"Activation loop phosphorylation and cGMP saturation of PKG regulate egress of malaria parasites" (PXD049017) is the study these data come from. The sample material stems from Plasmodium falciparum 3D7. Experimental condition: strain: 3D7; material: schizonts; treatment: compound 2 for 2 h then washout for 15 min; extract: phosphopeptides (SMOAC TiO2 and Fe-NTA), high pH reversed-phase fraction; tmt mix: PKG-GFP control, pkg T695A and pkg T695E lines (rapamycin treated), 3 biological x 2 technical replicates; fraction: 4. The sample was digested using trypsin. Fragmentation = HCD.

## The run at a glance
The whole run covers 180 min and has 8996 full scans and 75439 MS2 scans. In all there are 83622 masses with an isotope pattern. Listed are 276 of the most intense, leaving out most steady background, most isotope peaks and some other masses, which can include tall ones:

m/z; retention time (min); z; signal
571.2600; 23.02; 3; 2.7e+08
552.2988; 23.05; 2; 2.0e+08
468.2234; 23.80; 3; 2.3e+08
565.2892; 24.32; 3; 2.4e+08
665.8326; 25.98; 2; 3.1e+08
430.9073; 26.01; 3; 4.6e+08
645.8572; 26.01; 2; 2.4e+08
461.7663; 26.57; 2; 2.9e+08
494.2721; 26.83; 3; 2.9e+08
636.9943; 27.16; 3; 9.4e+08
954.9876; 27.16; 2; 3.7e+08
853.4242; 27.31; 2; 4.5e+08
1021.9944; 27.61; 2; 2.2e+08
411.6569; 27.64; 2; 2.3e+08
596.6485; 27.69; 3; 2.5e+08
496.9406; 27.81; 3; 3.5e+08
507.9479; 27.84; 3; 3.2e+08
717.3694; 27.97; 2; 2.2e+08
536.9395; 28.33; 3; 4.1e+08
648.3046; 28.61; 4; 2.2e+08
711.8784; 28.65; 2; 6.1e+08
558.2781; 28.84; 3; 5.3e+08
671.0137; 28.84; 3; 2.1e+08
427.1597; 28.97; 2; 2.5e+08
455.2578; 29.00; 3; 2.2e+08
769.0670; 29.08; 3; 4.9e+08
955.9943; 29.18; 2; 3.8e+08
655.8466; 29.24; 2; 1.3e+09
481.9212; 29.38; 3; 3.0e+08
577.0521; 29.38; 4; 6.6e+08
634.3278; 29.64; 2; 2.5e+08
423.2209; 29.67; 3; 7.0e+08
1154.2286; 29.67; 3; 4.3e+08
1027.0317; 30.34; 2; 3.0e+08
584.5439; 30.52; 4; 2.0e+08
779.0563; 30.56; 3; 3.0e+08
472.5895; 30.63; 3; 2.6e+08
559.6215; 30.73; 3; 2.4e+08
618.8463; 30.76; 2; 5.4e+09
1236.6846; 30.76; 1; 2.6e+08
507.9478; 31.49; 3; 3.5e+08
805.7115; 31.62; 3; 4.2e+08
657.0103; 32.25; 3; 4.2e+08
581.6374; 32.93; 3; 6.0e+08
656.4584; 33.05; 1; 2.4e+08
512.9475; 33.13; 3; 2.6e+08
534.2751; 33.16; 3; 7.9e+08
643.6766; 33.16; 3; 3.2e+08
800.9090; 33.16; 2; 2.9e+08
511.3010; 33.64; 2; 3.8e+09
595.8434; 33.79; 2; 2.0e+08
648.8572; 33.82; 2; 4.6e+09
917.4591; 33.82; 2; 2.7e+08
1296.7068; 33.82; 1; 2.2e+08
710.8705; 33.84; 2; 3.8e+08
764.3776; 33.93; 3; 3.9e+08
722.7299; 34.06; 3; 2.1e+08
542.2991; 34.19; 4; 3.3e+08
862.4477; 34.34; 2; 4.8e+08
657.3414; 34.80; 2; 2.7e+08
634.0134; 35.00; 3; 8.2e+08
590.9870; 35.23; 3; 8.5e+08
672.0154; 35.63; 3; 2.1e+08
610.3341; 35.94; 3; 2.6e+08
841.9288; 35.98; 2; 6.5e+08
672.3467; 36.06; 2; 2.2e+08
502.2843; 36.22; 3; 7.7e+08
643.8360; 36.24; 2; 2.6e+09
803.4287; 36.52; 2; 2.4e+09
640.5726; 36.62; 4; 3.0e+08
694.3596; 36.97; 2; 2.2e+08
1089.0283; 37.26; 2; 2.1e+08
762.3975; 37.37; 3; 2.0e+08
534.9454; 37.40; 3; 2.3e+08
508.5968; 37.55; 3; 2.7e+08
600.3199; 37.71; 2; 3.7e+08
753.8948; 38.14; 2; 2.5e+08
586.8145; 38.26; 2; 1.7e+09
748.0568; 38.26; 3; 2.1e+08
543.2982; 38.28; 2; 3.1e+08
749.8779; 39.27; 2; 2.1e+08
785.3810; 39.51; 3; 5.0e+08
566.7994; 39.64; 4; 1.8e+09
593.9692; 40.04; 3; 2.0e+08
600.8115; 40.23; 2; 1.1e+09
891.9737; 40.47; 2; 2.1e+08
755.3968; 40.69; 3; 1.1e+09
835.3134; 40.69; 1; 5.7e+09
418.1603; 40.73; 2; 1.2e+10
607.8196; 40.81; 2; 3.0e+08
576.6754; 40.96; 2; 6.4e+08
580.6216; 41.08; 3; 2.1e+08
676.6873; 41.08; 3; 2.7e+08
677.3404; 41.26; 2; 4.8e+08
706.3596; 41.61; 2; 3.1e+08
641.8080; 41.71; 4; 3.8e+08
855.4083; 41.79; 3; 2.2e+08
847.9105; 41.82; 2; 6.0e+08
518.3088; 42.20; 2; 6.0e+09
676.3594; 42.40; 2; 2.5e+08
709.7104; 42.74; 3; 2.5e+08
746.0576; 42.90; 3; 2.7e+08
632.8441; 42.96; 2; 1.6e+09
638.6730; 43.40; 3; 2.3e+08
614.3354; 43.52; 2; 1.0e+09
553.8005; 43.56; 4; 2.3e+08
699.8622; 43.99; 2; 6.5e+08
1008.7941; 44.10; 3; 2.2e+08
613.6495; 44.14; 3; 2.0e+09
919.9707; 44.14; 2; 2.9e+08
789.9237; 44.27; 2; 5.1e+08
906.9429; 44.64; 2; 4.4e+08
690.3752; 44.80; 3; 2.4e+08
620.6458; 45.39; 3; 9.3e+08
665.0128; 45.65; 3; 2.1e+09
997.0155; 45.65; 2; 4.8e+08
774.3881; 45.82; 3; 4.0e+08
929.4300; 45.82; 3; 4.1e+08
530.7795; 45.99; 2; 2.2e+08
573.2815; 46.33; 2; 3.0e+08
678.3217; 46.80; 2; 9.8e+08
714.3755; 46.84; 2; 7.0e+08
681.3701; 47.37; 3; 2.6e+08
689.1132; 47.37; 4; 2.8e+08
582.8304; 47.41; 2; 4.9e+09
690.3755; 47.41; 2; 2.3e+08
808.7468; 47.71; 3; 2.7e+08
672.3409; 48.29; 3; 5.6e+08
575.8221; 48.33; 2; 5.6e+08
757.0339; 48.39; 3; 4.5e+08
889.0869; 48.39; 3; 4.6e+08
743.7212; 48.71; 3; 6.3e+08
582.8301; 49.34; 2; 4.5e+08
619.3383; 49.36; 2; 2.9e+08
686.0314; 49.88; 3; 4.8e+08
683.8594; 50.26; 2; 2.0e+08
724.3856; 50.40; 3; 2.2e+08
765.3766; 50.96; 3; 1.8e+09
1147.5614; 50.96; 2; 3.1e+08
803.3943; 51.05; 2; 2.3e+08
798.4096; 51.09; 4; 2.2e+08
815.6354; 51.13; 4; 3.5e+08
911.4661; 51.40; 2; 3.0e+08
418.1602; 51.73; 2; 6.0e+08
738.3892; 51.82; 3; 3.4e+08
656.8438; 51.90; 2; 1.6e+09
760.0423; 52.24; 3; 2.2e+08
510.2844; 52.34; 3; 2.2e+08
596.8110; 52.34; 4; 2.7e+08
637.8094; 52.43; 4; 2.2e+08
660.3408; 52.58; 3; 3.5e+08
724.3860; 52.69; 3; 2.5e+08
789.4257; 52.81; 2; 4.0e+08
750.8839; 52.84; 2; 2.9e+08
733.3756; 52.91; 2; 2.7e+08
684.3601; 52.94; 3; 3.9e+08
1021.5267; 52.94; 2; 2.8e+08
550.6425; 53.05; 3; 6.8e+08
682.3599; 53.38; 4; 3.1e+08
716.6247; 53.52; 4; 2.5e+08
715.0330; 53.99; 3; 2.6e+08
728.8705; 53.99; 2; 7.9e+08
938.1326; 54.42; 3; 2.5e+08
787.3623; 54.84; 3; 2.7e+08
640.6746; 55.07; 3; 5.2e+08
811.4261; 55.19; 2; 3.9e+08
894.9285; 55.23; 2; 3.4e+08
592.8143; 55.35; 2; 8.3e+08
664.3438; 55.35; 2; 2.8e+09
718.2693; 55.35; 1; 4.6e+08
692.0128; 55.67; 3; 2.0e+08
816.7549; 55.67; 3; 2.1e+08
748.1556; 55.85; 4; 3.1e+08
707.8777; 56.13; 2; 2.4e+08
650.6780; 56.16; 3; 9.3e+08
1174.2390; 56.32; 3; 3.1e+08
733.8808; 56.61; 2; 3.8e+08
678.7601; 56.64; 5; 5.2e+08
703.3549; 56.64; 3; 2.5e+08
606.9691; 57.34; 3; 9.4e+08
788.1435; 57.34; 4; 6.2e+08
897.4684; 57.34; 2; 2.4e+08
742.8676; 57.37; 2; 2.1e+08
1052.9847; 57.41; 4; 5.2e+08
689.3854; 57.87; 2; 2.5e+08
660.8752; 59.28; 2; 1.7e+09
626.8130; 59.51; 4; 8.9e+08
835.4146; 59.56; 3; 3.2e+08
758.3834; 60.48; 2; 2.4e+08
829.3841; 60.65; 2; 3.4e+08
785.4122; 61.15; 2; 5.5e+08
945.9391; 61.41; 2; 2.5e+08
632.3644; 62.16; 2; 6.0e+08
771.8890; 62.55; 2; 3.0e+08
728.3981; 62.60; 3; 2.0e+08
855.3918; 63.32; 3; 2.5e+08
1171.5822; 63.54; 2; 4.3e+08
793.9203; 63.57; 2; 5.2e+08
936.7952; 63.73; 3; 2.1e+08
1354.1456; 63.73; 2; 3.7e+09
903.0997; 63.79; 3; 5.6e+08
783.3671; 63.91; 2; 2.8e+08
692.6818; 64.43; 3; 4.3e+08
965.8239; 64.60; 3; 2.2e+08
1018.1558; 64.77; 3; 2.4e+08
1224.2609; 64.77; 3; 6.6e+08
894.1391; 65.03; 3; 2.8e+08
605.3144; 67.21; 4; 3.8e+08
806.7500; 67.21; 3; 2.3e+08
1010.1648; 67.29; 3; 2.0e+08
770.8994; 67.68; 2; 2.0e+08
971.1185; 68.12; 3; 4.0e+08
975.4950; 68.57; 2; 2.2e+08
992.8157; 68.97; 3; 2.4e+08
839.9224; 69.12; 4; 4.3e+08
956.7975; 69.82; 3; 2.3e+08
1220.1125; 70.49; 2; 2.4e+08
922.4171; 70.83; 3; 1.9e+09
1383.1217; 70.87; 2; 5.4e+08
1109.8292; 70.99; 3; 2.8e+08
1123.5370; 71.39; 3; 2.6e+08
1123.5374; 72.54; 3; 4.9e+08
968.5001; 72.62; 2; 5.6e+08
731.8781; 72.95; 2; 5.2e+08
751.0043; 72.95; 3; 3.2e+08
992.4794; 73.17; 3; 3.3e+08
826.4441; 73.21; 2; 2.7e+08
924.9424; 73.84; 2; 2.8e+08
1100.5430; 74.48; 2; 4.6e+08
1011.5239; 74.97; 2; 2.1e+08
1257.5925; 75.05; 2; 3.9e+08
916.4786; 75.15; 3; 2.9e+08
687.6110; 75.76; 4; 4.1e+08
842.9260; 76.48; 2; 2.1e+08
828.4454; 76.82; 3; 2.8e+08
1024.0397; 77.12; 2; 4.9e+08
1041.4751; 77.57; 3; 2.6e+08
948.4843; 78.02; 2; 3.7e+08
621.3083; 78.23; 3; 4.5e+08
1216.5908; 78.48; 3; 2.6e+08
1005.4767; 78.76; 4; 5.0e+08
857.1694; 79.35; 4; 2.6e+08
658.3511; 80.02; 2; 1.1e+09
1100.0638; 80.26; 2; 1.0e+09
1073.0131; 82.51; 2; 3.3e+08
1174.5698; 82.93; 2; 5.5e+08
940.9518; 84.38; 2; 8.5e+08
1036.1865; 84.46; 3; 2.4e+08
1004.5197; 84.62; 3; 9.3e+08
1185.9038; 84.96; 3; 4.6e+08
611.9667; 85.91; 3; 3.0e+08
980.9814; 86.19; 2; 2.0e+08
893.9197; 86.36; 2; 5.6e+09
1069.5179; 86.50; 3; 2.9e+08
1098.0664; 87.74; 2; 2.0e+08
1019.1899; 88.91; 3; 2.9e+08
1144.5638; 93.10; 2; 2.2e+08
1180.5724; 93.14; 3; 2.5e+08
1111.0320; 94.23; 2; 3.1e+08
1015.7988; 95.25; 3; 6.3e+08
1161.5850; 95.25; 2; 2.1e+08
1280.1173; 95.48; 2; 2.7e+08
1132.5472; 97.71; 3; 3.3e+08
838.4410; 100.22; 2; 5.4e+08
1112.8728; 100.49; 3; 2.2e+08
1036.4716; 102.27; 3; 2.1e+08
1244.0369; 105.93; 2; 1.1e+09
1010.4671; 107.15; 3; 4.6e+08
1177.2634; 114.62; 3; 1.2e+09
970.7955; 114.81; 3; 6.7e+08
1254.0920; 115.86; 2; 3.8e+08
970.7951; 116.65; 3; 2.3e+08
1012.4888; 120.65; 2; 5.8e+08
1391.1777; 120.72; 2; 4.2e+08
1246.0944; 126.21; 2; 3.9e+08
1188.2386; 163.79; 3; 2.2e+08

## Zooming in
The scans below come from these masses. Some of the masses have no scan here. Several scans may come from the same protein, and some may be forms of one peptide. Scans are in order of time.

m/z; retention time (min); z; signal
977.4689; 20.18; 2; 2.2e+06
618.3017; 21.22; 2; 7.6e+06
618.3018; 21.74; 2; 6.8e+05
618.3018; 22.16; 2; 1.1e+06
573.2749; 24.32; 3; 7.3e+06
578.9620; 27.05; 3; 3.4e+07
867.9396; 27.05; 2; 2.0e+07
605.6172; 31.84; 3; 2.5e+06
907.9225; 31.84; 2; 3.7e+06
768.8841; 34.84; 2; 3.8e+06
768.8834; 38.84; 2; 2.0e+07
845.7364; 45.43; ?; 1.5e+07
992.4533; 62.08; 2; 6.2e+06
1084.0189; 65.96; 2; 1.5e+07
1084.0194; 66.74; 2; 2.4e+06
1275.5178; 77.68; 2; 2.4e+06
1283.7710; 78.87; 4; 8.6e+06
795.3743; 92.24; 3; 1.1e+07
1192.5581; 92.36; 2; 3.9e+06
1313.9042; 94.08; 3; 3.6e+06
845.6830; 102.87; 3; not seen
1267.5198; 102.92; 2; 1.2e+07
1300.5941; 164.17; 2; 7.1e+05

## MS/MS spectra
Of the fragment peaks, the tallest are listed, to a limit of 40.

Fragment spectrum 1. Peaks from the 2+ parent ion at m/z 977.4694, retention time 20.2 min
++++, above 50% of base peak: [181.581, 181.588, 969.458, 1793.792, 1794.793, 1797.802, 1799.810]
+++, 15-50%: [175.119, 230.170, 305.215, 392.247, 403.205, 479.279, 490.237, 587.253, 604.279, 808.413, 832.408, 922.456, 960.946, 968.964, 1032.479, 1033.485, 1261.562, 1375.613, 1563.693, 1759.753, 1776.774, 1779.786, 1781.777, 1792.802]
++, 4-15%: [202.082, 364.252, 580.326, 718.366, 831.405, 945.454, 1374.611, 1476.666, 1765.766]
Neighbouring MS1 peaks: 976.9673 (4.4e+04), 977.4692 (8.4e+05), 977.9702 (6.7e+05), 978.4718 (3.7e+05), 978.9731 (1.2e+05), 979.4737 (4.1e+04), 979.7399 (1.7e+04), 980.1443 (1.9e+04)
Peptide matches:
- (tmtpro)-SSTNNNSNNINSNNR 99%
Source protein: Derlin (PF3D7_0314300, O97275)
Peak labels:
mz,ion
175.119,y1
403.205,y3
490.237,y4
604.279,y5
831.405,y7
945.454,y8
1032.479,y9
1374.611,y12
392.247,b1
479.279,b2
580.326,b3
808.413,b5
922.456,b6
587.253,y5-NH3
364.252,a1
968.964,parent-NH3^2+
305.215,intact tag
1033.485,y9 13C
1375.613,y12 13C

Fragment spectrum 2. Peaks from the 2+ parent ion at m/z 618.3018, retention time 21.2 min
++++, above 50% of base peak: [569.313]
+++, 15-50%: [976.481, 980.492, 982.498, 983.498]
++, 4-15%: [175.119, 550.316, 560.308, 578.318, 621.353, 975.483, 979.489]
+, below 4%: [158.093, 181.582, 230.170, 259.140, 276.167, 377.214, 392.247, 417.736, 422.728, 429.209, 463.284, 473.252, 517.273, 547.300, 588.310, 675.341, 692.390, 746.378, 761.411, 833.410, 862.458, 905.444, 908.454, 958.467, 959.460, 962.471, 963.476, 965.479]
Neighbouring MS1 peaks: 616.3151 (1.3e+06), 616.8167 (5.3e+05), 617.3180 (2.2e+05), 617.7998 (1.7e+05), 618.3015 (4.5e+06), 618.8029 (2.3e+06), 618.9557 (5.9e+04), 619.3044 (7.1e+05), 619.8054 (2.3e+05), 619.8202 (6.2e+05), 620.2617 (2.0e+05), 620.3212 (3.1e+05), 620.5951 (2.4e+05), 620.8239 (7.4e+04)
Peptide matches:
- (tmtpro)-SASAAS(ph)TTR 98%
Source protein: Plasmodium RESA N-terminal domain-containing protein (PF3D7_0401800, Q8I207)
Peak labels:
mz,ion
175.119,y1
276.167,y2
377.214,y3
392.247,b1
463.284,b2
550.316,b3
621.353,b4
692.390,b5
158.093,y1-NH3
259.140,y2-NH3
517.273,y5-H3PO4
588.310,y6-H3PO4
675.341,y7-H3PO4
746.378,y8-H3PO4
761.411,b6-H3PO4
862.458,b7-H3PO4
569.313,parent-H3PO4^2+

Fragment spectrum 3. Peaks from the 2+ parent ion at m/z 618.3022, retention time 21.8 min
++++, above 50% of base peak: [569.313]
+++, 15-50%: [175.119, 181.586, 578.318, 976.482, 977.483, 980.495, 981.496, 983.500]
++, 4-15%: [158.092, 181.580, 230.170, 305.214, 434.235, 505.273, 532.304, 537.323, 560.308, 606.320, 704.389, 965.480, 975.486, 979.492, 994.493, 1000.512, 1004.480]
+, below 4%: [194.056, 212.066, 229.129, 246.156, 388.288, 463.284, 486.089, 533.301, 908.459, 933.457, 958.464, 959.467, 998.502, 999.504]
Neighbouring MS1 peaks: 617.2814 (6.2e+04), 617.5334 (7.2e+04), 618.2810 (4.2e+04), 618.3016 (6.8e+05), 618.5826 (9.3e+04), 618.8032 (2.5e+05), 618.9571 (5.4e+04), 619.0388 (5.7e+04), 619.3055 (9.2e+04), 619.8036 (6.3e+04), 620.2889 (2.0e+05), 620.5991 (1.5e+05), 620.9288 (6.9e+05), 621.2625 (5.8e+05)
Peptide matches:
- (tmtpro)-SAS(ph)TASTAR 95%
Source protein: Plasmodium RESA N-terminal domain-containing protein (PF3D7_0401800, Q8I207)
Peak labels:
mz,ion
175.119,y1
246.156,y2
434.235,y4
505.273,y5
606.320,y6
463.284,b2
158.092,y1-NH3
229.129,y2-NH3
532.304,b3-H3PO4
704.389,b5-H3PO4
569.313,parent-H3PO4^2+
305.214,intact tag

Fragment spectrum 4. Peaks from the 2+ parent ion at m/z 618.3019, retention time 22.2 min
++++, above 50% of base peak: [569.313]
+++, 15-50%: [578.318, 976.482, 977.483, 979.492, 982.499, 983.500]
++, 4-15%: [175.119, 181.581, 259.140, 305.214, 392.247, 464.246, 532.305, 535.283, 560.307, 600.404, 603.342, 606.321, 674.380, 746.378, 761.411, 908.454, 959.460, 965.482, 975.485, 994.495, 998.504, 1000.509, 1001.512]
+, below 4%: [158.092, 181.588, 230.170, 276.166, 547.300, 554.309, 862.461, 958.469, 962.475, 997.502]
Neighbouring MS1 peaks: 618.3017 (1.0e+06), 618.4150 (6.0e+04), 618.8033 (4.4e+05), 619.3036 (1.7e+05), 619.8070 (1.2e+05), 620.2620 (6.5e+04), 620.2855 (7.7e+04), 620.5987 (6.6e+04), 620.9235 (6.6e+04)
Same precursor as scan 2. A modification may sit on another residue here, which would move the fragments between the two sites. Shared peaks include that scan's b1, y1 and y2.
Peptide matches:
- (tmtpro)-SAS(ph)AASTTR 98%
Source protein: Plasmodium RESA N-terminal domain-containing protein (PF3D7_0401800, Q8I207)
Peak labels:
mz,ion
175.119,y1
276.166,y2
464.246,y4
535.283,y5
606.321,y6
392.247,b1
158.092,y1-NH3
259.140,y2-NH3
746.378,y8-H3PO4
532.305,b3-H3PO4
603.342,b4-H3PO4
674.380,b5-H3PO4
761.411,b6-H3PO4
862.461,b7-H3PO4
569.313,parent-H3PO4^2+
305.214,intact tag

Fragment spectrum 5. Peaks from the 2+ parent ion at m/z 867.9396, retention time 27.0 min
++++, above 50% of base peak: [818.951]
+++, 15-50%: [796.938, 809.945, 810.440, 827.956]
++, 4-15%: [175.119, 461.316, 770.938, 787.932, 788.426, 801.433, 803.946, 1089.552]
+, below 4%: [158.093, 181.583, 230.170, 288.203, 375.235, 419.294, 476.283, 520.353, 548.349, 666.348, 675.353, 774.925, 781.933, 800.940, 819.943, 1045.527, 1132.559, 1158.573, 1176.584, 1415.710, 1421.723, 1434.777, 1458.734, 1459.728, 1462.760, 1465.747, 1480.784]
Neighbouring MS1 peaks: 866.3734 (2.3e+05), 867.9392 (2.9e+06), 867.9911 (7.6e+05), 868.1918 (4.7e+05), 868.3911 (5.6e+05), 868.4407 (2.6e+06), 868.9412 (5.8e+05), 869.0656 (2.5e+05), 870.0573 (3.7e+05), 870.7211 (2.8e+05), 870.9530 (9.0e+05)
Peptide matches:
- (tmtpro)-RSPS(ph)TASTSTSLR 35%
- (tmtpro)-RSPSTAS(ph)TSTSLR 20%
- (tmtpro)-RSPST(ph)ASTSTSLR 15%
- (tmtpro)-RSPSTASTS(ph)TSLR 15%
Source protein: Plasmodium RESA N-terminal domain-containing protein (PF3D7_0401800, Q8I207)
Peak labels (best match):
mz,ion
175.119,y1
288.203,y2
375.235,y3
476.283,y4
461.316,b1
548.349,b2
158.093,y1-NH3
1089.552,y11-H3PO4
1176.584,y12-H3PO4
675.353,b11-H3PO4^2+
520.353,a2
818.951,parent-H3PO4^2+

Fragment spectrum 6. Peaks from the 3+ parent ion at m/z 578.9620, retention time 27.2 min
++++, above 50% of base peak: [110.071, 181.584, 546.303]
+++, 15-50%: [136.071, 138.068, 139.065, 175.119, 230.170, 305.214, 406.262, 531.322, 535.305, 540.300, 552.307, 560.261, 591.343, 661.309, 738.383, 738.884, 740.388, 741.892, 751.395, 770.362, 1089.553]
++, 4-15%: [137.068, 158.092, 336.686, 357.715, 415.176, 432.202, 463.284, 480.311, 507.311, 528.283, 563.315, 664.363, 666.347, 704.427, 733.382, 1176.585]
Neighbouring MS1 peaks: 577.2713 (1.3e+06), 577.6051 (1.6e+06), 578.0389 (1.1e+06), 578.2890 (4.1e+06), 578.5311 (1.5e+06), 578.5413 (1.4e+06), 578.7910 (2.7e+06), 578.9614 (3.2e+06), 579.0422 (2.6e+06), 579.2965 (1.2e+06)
Peptide matches:
- (tmtpro)-RSPS(ph)TASTSTSLR 85%
- (tmtpro)-RS(ph)PSTASTSTSLR 5%
Source protein: Plasmodium RESA N-terminal domain-containing protein (PF3D7_0401800, Q8I207)
Peak labels (best match):
mz,ion
175.119,y1
563.315,y5
664.363,y6
751.395,y7
158.092,y1-NH3
733.382,y7-H2O
1089.553,y11-H3PO4
1176.585,y12-H3PO4
531.322,b2-NH3
357.715,b4-H3PO4^2+
546.303,parent-H3PO4^3+
305.214,intact tag

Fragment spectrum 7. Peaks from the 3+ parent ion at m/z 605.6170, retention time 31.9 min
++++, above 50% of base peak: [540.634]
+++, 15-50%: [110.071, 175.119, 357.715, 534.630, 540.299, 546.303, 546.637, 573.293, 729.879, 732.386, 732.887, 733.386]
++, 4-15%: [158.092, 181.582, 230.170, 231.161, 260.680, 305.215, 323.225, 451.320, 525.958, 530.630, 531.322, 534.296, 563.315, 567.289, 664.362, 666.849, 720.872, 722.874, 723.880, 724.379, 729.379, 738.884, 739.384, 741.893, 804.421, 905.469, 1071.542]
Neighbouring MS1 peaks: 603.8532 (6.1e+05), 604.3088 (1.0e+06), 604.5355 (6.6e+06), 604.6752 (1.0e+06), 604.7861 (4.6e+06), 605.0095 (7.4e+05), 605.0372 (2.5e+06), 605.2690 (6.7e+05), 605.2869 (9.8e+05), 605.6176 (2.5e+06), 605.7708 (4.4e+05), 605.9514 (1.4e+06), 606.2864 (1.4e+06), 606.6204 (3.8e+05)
Compared with scan 6, this peptide measures about 79.97 Da heavier. The peaks in common include that scan's y1, y5 and y6.
Peptide matches:
- (tmtpro)-RSPS(ph)TAS(ph)TSTSLR 80%
- (tmtpro)-RS(ph)PSTAS(ph)TSTSLR 10%
Source protein: Plasmodium RESA N-terminal domain-containing protein (PF3D7_0401800, Q8I207)
Peak labels (best match):
mz,ion
175.119,y1
563.315,y5
664.362,y6
231.161,b1^2+
158.092,y1-NH3
733.386,y7-H3PO4
804.421,y8-H3PO4
905.469,y9-H3PO4
531.322,b2-NH3
357.715,b4-H3PO4^2+
305.215,intact tag

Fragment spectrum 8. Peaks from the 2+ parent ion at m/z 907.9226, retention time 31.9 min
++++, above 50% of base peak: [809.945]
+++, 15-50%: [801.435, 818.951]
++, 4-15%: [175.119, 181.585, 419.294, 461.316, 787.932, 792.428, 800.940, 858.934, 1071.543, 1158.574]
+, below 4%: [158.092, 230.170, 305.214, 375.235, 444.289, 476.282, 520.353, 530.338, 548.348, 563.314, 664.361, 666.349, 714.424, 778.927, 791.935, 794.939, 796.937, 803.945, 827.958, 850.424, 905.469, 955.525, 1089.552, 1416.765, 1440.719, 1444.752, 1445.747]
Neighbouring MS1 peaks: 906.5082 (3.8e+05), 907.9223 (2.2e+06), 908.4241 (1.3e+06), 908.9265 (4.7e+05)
Compared with scan 6, the neutral mass is about 79.97 Da heavier. Recurring here: scan 6's y1, y5 and y6.
Peptide matches:
- (tmtpro)-RS(ph)PSTAS(ph)TSTSLR 55%
- (tmtpro)-RS(ph)PST(ph)ASTSTSLR 20%
- (tmtpro)-RSPS(ph)TAS(ph)TSTSLR 10%
- anything else 15%
Source protein: Plasmodium RESA N-terminal domain-containing protein (PF3D7_0401800, Q8I207)
Peak labels (best match):
mz,ion
175.119,y1
375.235,y3
476.282,y4
563.314,y5
664.361,y6
461.316,b1
158.092,y1-NH3
905.469,y9-H3PO4
1089.552,y11-H3PO4
530.338,b2-H3PO4
714.424,b4-H3PO4
858.934,parent-H3PO4^2+
305.214,intact tag

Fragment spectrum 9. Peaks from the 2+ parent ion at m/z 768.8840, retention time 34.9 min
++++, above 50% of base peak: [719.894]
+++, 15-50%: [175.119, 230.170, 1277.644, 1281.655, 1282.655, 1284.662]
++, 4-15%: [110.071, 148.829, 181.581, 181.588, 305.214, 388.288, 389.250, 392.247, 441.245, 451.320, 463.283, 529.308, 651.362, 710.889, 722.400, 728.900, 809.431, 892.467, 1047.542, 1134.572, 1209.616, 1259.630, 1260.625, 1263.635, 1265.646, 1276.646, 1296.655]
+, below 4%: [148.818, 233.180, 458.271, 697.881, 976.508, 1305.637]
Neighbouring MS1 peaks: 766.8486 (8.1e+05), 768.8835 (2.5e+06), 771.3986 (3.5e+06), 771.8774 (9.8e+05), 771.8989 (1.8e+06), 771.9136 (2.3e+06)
Peptide matches:
- (tmtpro)-SASTASTAS(ph)TLR 95%
Source protein: Plasmodium RESA N-terminal domain-containing protein (PF3D7_0401800, Q8I207)
Peak labels:
mz,ion
175.119,y1
389.250,y3
392.247,b1
463.283,b2
651.362,b4
722.400,b5
809.431,b6
458.271,y4-H3PO4
529.308,y5-H3PO4
976.508,y10-H3PO4
1047.542,y11-H3PO4
892.467,b7-H2O
719.894,parent-H3PO4^2+
305.214,intact tag

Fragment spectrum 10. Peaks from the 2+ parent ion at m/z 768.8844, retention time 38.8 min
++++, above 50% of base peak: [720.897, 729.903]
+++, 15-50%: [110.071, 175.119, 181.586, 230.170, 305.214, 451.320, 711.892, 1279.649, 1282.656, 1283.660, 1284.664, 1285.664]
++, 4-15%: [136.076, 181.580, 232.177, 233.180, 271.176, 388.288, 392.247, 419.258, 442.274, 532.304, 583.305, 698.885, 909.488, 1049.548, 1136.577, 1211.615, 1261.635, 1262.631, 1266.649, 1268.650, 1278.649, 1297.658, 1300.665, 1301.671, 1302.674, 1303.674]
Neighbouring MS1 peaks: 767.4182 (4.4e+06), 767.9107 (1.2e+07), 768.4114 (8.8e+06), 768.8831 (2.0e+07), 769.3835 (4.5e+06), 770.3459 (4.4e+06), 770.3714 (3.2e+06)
Peptide matches:
- (tmtpro)-SAS(ph)TASTASTLR 70%
- (tmtpro)-SAST(ph)ASTASTLR 10%
- (tmtpro)-SASTAS(ph)TASTLR 5%
- anything else 15%
Source protein: Plasmodium RESA N-terminal domain-containing protein (PF3D7_0401800, Q8I207)
Peak labels (best match):
mz,ion
175.119,y1
392.247,b1
271.176,y2-NH3
532.304,b3-H3PO4
305.214,intact tag

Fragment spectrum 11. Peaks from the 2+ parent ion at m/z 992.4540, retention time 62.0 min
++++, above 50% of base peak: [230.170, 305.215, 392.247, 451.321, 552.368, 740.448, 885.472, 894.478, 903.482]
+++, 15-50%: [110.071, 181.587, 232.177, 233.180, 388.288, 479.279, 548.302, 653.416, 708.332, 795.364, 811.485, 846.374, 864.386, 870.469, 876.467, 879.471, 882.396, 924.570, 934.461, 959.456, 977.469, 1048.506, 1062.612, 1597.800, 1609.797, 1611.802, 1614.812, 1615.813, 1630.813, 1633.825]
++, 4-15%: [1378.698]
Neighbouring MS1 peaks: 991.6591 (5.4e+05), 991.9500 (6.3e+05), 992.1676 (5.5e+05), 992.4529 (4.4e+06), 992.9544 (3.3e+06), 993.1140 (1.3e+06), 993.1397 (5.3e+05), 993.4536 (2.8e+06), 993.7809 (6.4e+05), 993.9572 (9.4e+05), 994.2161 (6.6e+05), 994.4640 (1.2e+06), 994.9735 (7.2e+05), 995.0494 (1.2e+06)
Peptide matches:
- (tmtpro)-SSS(ph)C(cam)SS(ph)LASTTK(tmtpro) 60%
- (tmtpro)-SSSC(cam)S(ph)S(ph)LASTTK(tmtpro) 35%
Source protein: Plasmodium RESA N-terminal domain-containing protein (PF3D7_0401800, Q8I207)
Peak labels (best match):
mz,ion
451.321,y1
552.368,y2
653.416,y3
740.448,y4
811.485,y5
924.570,y6
392.247,b1
479.279,b2
548.302,b3-H3PO4
708.332,b4-H3PO4
795.364,b5-H3PO4
305.215,intact tag

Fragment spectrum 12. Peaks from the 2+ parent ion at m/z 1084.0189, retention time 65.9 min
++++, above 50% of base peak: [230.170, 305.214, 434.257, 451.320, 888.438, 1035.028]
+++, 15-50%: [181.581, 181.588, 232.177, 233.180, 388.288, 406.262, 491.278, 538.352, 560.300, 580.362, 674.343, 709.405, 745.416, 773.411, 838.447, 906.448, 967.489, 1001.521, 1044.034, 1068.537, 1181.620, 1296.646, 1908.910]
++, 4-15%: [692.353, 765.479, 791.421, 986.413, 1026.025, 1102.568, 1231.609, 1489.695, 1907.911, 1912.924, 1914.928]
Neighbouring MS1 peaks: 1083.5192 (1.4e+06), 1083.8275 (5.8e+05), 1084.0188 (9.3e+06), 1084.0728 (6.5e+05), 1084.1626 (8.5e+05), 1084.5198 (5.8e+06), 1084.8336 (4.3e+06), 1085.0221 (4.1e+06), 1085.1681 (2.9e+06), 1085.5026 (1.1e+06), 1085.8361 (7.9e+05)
Peptide matches:
- (tmtpro)-EGS(ph)NVDITEEEEK(tmtpro) 99%
Source protein: Plasmodium RESA N-terminal domain-containing protein (PF3D7_0401800, Q8I207)
Peak labels:
mz,ion
451.320,y1
580.362,y2
709.405,y3
838.447,y4
967.489,y5
1068.537,y6
1181.620,y7
1296.646,y8
434.257,b1
491.278,b2
986.413,b6
560.300,b3-H3PO4
674.343,b4-H3PO4
773.411,b5-H3PO4
888.438,b6-H3PO4
1001.521,b7-H3PO4
1102.568,b8-H3PO4
1231.609,b9-H3PO4
1489.695,b11-H3PO4
406.262,a1
1035.028,parent-H3PO4^2+
305.214,intact tag

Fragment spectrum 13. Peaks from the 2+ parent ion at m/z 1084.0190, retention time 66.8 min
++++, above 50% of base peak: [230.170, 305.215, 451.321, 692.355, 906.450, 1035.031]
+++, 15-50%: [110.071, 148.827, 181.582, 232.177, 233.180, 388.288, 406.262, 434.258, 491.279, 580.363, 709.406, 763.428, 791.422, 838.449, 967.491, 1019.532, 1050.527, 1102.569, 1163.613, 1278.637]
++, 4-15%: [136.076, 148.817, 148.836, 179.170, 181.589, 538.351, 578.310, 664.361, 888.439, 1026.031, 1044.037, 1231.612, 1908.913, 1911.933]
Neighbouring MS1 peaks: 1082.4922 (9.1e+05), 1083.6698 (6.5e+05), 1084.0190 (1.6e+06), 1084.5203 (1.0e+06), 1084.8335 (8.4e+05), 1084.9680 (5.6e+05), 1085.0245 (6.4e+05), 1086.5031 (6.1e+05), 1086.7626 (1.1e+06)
The same precursor as scan 12. A modification may sit on another residue here, which would move the fragments between the two sites. Recurring here: that scan's b1, b2, y1, y2, y3, y4 and y5.
Peptide matches:
- (tmtpro)-EGSNVDIT(ph)EEEEK(tmtpro) 99%
Source protein: Plasmodium RESA N-terminal domain-containing protein (PF3D7_0401800, Q8I207)
Peak labels:
mz,ion
451.321,y1
580.363,y2
709.406,y3
838.449,y4
967.491,y5
434.258,b1
491.279,b2
578.310,b3
692.355,b4
791.422,b5
906.450,b6
1019.532,b7
1050.527,y6-H3PO4
1163.613,y7-H3PO4
1278.637,y8-H3PO4
888.439,b6-H2O
1102.569,b8-H3PO4
1231.612,b9-H3PO4
406.262,a1
664.361,a4
763.428,a5
1035.031,parent-H3PO4^2+
305.215,intact tag

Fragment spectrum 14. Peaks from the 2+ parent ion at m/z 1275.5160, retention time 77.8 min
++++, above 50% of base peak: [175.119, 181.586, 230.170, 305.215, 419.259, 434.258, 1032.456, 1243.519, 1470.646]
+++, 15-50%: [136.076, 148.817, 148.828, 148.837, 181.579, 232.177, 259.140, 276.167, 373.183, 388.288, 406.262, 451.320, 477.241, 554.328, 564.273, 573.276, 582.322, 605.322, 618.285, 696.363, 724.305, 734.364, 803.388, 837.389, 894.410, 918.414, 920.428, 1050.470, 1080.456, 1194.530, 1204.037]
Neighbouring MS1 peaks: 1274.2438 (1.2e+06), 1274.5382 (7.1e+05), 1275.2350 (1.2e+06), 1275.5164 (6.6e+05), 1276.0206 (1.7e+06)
Peptide matches:
- (tmtpro)-EGNES(ph)DNIYC(cam)M(ox)LC(cam)SSNTR 99%
Source protein: Plasmodium RESA N-terminal domain-containing protein (PF3D7_0401800, Q8I207)
Peak labels:
mz,ion
175.119,y1
276.167,y2
477.241,y4
564.273,y5
724.305,y6
837.389,y7
434.258,b1
605.322,b3
734.364,b4
1243.519,b8
259.140,y2-NH3
373.183,y3-NH3
920.428,y8-CH4SO
1080.456,y9-CH4SO
1470.646,y12-CH4SO
803.388,b5-H3PO4
918.414,b6-H3PO4
1032.456,b7-H3PO4
406.262,a1
136.076,immonium Y
305.215,intact tag

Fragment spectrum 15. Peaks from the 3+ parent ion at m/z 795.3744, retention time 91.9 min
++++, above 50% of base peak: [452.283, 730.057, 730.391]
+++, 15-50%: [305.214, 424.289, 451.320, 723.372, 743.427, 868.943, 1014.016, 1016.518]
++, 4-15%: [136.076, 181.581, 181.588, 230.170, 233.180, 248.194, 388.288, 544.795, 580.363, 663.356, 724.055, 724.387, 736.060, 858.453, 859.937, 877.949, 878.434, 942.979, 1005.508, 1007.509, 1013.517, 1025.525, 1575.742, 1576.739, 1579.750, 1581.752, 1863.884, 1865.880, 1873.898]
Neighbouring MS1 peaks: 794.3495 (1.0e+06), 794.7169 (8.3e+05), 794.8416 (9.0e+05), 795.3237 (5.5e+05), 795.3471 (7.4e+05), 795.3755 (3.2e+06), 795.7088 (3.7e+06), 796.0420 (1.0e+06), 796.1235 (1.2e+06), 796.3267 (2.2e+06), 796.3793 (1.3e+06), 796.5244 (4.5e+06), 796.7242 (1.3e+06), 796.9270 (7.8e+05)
Peptide matches:
- (tmtpro)-FPSTGS(ph)S(ph)RLEDYEK(tmtpro) 30%
- (tmtpro)-FPS(ph)TGSS(ph)RLEDYEK(tmtpro) 30%
- (tmtpro)-FPST(ph)GSS(ph)RLEDYEK(tmtpro) 15%
- (tmtpro)-FPS(ph)TGS(ph)SRLEDYEK(tmtpro) 5%
- anything else 20%
Source protein: Plasmodium RESA N-terminal domain-containing protein (PF3D7_0401800, Q8I207)
Peak labels (best match):
mz,ion
451.320,y1
580.363,y2
743.427,y3
858.453,y4
452.283,b1
663.356,y8-H3PO4^2+
424.289,a1
136.076,immonium Y
305.214,intact tag

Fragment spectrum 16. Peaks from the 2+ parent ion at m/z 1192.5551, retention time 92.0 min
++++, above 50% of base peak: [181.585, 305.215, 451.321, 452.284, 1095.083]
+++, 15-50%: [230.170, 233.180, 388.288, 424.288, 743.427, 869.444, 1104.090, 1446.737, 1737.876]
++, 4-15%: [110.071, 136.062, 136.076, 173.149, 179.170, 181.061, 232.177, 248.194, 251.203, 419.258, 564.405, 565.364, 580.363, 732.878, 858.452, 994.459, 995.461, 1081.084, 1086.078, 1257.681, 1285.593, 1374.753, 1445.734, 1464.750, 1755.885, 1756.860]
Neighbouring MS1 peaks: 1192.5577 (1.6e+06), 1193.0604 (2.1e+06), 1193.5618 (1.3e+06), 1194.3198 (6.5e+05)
Peptide matches:
- (tmtpro)-FPS(ph)TGSS(ph)RLEDYEK(tmtpro) 30%
- (tmtpro)-FPS(ph)TGS(ph)SRLEDYEK(tmtpro) 20%
- (tmtpro)-FPS(ph)T(ph)GSSRLEDYEK(tmtpro) 15%
- (tmtpro)-FPST(ph)GSS(ph)RLEDYEK(tmtpro) 15%
- anything else 20%
Source protein: Plasmodium RESA N-terminal domain-containing protein (PF3D7_0401800, Q8I207), if the peptide is right
Peak labels (best match):
mz,ion
451.321,y1
580.363,y2
743.427,y3
858.452,y4
452.284,b1
424.288,a1
136.076,immonium Y
305.215,intact tag

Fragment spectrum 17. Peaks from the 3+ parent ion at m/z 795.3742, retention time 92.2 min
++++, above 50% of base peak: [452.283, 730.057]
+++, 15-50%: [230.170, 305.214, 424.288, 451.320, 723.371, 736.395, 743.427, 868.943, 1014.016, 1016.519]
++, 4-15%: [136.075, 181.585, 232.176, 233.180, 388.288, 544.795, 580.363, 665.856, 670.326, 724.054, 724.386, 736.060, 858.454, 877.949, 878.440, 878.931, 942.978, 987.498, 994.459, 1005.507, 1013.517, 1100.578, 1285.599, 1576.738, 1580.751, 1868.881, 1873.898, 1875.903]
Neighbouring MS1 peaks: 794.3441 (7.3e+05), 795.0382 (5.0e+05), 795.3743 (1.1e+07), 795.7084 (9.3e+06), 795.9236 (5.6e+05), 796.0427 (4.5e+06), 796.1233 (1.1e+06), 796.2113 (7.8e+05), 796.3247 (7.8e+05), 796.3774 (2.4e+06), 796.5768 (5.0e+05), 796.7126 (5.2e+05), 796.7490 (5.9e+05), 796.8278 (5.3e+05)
Peptide matches:
- (tmtpro)-FPS(ph)TGS(ph)SRLEDYEK(tmtpro) 25%
- (tmtpro)-FPS(ph)TGSS(ph)RLEDYEK(tmtpro) 20%
- (tmtpro)-FPS(ph)T(ph)GSSRLEDYEK(tmtpro) 15%
- (tmtpro)-FPSTGS(ph)S(ph)RLEDYEK(tmtpro) 15%
- anything else 25%
Source protein: Plasmodium RESA N-terminal domain-containing protein (PF3D7_0401800, Q8I207), if the peptide is right
Peak labels (best match):
mz,ion
451.320,y1
580.363,y2
743.427,y3
858.454,y4
987.498,y5
1100.578,y6
452.283,b1
424.288,a1
136.075,immonium Y
305.214,intact tag

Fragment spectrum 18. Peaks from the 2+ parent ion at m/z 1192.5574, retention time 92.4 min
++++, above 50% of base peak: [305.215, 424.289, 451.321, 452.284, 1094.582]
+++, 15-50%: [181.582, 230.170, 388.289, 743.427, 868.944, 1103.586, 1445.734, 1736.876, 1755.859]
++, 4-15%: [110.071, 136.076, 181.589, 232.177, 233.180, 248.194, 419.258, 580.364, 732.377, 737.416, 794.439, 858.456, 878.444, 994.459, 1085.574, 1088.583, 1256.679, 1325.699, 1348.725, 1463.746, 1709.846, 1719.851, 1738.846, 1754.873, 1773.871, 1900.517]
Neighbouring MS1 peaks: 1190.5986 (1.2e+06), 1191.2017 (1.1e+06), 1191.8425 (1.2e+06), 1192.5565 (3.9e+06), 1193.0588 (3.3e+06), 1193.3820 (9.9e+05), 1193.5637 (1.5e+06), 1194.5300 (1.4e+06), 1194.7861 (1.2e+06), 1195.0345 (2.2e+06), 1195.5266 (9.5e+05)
Peptide matches:
- (tmtpro)-FPSTGS(ph)S(ph)RLEDYEK(tmtpro) 95%
Source protein: Plasmodium RESA N-terminal domain-containing protein (PF3D7_0401800, Q8I207)
Peak labels:
mz,ion
451.321,y1
580.364,y2
743.427,y3
858.456,y4
1256.679,y7
452.284,b1
737.416,b4
794.439,b5
1325.699,y8-H3PO4
424.289,a1
136.076,immonium Y
305.215,intact tag

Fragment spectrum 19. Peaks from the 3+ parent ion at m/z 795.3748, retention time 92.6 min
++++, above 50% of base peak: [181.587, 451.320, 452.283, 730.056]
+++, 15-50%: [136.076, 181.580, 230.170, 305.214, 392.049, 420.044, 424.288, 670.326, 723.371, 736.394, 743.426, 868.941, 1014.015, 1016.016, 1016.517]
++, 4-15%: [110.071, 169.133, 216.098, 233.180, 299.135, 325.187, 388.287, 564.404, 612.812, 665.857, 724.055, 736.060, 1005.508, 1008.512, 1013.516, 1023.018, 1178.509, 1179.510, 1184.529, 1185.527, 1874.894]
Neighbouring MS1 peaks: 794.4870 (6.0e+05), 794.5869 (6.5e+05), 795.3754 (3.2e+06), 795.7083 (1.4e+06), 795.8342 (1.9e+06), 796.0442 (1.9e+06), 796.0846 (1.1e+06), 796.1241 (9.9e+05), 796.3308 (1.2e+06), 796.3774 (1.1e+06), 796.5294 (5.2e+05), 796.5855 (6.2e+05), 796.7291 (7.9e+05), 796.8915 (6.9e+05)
Peptide matches:
- (tmtpro)-FPS(ph)TGSS(ph)RLEDYEK(tmtpro) 15%
- (tmtpro)-FPS(ph)TGS(ph)SRLEDYEK(tmtpro) 10%
- (tmtpro)-FPSTGS(ph)S(ph)RLEDYEK(tmtpro) 10%
- (tmtpro)-FPST(ph)GSS(ph)RLEDYEK(tmtpro) 10%
- anything else 55%
Source protein: Plasmodium RESA N-terminal domain-containing protein (PF3D7_0401800, Q8I207), if the peptide is right
Peak labels (best match):
mz,ion
451.320,y1
743.426,y3
452.283,b1
424.288,a1
136.076,immonium Y
305.214,intact tag

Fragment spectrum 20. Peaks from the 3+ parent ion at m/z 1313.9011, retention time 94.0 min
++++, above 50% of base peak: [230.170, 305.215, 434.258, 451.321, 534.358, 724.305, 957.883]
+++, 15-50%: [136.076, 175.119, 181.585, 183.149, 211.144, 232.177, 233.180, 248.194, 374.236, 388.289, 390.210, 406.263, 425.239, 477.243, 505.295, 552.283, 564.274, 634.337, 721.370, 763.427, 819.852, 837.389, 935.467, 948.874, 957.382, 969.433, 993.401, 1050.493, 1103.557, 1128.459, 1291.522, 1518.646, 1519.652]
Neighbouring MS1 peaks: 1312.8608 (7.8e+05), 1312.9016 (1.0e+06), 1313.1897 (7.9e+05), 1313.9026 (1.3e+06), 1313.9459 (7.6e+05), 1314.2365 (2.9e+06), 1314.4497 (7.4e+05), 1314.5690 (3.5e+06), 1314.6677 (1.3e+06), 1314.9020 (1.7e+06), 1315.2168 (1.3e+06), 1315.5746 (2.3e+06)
Against scan 14, the neutral mass is about 1389.66 Da heavier. The peaks in common include scan 14's b1, y1, y4, y5, y6 and y7.
Peptide matches:
- (tmtpro)-EAESVDDNNK(tmtpro)EGNES(ph)DNIYC(cam)MLC(cam)SSNTR 99%
Source protein: Plasmodium RESA N-terminal domain-containing protein (PF3D7_0401800, Q8I207)
Peak labels:
mz,ion
175.119,y1
390.210,y3
477.243,y4
564.274,y5
724.305,y6
837.389,y7
1128.459,y9
1291.522,y10
1518.646,y12
434.258,b1
505.295,b2
634.337,b3
721.370,b4
935.467,b6
1050.493,b7
406.263,a1
136.076,immonium Y
305.215,intact tag

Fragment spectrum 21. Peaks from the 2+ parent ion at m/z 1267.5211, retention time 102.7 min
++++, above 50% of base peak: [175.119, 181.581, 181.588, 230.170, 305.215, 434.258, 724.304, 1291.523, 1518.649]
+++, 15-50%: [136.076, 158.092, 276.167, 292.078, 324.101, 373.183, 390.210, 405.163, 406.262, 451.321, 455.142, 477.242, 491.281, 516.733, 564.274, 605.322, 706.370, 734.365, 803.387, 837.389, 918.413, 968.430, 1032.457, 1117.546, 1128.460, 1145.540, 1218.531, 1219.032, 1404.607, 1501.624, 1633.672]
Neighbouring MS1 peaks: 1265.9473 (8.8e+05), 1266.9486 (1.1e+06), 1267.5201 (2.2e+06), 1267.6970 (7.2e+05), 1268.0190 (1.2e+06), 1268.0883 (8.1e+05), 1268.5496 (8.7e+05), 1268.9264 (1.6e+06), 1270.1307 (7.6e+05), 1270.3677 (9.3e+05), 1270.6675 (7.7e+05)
Against scan 14, the neutral mass is about 15.99 Da lighter. The peaks in common include scan 14's b3, b4, y1, y2, y4, y5, y6 and y7.
Peptide matches:
- (tmtpro)-EGNES(ph)DNIYC(cam)MLC(cam)SSNTR 99%
Source protein: Plasmodium RESA N-terminal domain-containing protein (PF3D7_0401800, Q8I207)
Peak labels:
mz,ion
175.119,y1
276.167,y2
390.210,y3
477.242,y4
564.274,y5
724.304,y6
837.389,y7
968.430,y8
1128.460,y9
1291.523,y10
1404.607,y11
1518.649,y12
1633.672,y13
434.258,b1
491.281,b2
605.322,b3
734.365,b4
158.092,y1-NH3
373.183,y3-NH3
1501.624,y12-NH3
803.387,b5-H3PO4
918.413,b6-H3PO4
1032.457,b7-H3PO4
1145.540,b8-H3PO4
406.262,a1
706.370,a4
1218.531,parent-H3PO4^2+
292.078,internal C(cam)M
324.101,internal YC(cam)
405.163,internal C(cam)ML
455.142,internal YC(cam)M
136.076,immonium Y
305.215,intact tag
1219.032,parent-H3PO4^2+ 13C

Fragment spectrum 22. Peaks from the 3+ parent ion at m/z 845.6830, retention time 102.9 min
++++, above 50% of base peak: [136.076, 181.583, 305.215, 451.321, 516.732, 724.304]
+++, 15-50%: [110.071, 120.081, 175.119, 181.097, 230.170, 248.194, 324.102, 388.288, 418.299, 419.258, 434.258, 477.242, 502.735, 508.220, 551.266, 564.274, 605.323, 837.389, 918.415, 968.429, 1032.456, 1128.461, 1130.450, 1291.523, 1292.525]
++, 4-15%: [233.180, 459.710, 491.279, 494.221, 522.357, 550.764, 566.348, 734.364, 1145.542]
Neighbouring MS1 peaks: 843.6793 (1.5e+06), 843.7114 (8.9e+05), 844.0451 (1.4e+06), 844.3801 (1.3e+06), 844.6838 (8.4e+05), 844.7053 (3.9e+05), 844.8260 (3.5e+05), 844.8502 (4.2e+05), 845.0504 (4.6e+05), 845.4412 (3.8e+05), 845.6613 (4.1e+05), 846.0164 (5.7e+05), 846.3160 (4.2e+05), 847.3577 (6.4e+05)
Peptide matches:
- (tmtpro)-EGNES(ph)DNIYC(cam)MLC(cam)SSNTR as its M+1 isotope 99%
Source protein: Plasmodium RESA N-terminal domain-containing protein (PF3D7_0401800, Q8I207)
Peak labels:
mz,ion
175.119,y1
477.242,y4
564.274,y5
724.304,y6
837.389,y7
968.429,y8
1128.461,y9
1291.523,y10
434.258,b1
491.279,b2
605.323,b3
734.364,b4
918.415,b6-H3PO4
1032.456,b7-H3PO4
1145.542,b8-H3PO4
324.102,internal YC(cam)
136.076,immonium Y
305.215,intact tag
1292.525,y10 13C

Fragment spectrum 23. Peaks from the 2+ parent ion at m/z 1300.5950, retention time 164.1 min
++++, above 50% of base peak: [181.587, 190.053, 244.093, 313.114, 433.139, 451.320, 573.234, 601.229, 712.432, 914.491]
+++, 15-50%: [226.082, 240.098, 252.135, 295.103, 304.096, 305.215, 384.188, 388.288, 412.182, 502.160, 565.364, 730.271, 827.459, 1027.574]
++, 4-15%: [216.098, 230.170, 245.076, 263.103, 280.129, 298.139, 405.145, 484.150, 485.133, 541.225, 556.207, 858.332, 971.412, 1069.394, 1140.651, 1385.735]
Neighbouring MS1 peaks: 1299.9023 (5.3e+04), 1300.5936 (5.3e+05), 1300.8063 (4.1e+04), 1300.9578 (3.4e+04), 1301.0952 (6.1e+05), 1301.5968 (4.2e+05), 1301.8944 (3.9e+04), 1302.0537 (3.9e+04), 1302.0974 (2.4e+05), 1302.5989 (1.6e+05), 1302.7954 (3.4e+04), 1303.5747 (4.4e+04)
Peptide matches:
- (ac)-M(ox)NES(ph)VEQLFDELISDFNK(tmtpro) 99%
Source protein: Mediator of RNA polymerase II transcription subunit 18, putative (PF3D7_1213200, Q8I5S3)
Peak labels:
mz,ion
451.320,y1
565.364,y2
712.432,y3
827.459,y4
914.491,y5
1027.574,y6
1140.651,y7
190.053,b1
304.096,b2
433.139,b3
1069.394,b8
240.098,b2-CH4SO
502.160,b4-H3PO4
601.229,b5-H3PO4
730.271,b6-H3PO4
858.332,b7-H3PO4
971.412,b8-H3PO4
405.145,a3
216.098,internal NE-CO
226.082,internal NE-H2O
244.093,internal NE
245.076,internal DE
263.103,internal FD
305.215,intact tag

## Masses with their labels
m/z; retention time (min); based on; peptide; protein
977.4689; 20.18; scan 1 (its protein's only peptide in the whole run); (tmtpro)-SSTNNNSNNINSNNR; Derlin (O97275) (rests on one peptide)
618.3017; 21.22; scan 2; (tmtpro)-SASAAS(ph)TTR; Plasmodium RESA N-terminal domain-containing protein (Q8I207)
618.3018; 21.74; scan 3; (tmtpro)-SAS(ph)TASTAR; Plasmodium RESA N-terminal domain-containing protein (Q8I207)
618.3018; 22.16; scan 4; (tmtpro)-SAS(ph)AASTTR; Plasmodium RESA N-terminal domain-containing protein (Q8I207)
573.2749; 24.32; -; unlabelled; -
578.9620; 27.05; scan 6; (tmtpro)-RSPS(ph)TASTSTSLR (site uncertain); Plasmodium RESA N-terminal domain-containing protein (Q8I207)
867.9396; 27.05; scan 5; (tmtpro)-RSPS(ph)TASTSTSLR (site uncertain); Plasmodium RESA N-terminal domain-containing protein (Q8I207)
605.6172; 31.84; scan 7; (tmtpro)-RSPS(ph)TAS(ph)TSTSLR (site uncertain); Plasmodium RESA N-terminal domain-containing protein (Q8I207)
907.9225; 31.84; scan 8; (tmtpro)-RS(ph)PSTAS(ph)TSTSLR (site uncertain); Plasmodium RESA N-terminal domain-containing protein (Q8I207)
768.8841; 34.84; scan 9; (tmtpro)-SASTASTAS(ph)TLR; Plasmodium RESA N-terminal domain-containing protein (Q8I207)
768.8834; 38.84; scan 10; (tmtpro)-SAS(ph)TASTASTLR (site uncertain); Plasmodium RESA N-terminal domain-containing protein (Q8I207)
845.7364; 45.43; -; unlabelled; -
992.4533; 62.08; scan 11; (tmtpro)-SSS(ph)C(cam)SS(ph)LASTTK(tmtpro) (site uncertain); Plasmodium RESA N-terminal domain-containing protein (Q8I207)
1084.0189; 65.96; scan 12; (tmtpro)-EGS(ph)NVDITEEEEK(tmtpro); Plasmodium RESA N-terminal domain-containing protein (Q8I207)
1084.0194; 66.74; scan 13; (tmtpro)-EGSNVDIT(ph)EEEEK(tmtpro); Plasmodium RESA N-terminal domain-containing protein (Q8I207)
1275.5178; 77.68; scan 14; (tmtpro)-EGNES(ph)DNIYC(cam)M(ox)LC(cam)SSNTR; Plasmodium RESA N-terminal domain-containing protein (Q8I207)
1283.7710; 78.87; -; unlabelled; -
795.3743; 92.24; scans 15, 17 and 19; (tmtpro)-FPSTGS(ph)S(ph)RLEDYEK(tmtpro) (site uncertain); Plasmodium RESA N-terminal domain-containing protein (Q8I207)
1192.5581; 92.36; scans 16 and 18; (tmtpro)-FPSTGS(ph)S(ph)RLEDYEK(tmtpro); Plasmodium RESA N-terminal domain-containing protein (Q8I207)
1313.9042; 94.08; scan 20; (tmtpro)-EAESVDDNNK(tmtpro)EGNES(ph)DNIYC(cam)MLC(cam)SSNTR; Plasmodium RESA N-terminal domain-containing protein (Q8I207)
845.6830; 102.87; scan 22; (tmtpro)-EGNES(ph)DNIYC(cam)MLC(cam)SSNTR as its M+1 isotope; Plasmodium RESA N-terminal domain-containing protein (Q8I207)
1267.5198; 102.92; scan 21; (tmtpro)-EGNES(ph)DNIYC(cam)MLC(cam)SSNTR; Plasmodium RESA N-terminal domain-containing protein (Q8I207)
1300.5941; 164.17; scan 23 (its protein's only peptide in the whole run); (ac)-M(ox)NES(ph)VEQLFDELISDFNK(tmtpro); Mediator of RNA polymerase II transcription subunit 18, putative (Q8I5S3) (rests on one peptide)

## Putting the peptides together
- Scans 2, 3, 4, 5, 6, 7, 8, 9, 10, 11, 12, 13, 14, 15, 18, 20, 21 and 22: 9 peptides of Plasmodium RESA N-terminal domain-containing protein (PF3D7_0401800, Q8I207). These scans cover residues 60-96, 133-141, 160-168 and 286-340 of its 560 residues. Scans 16, 17 and 19 may belong here too.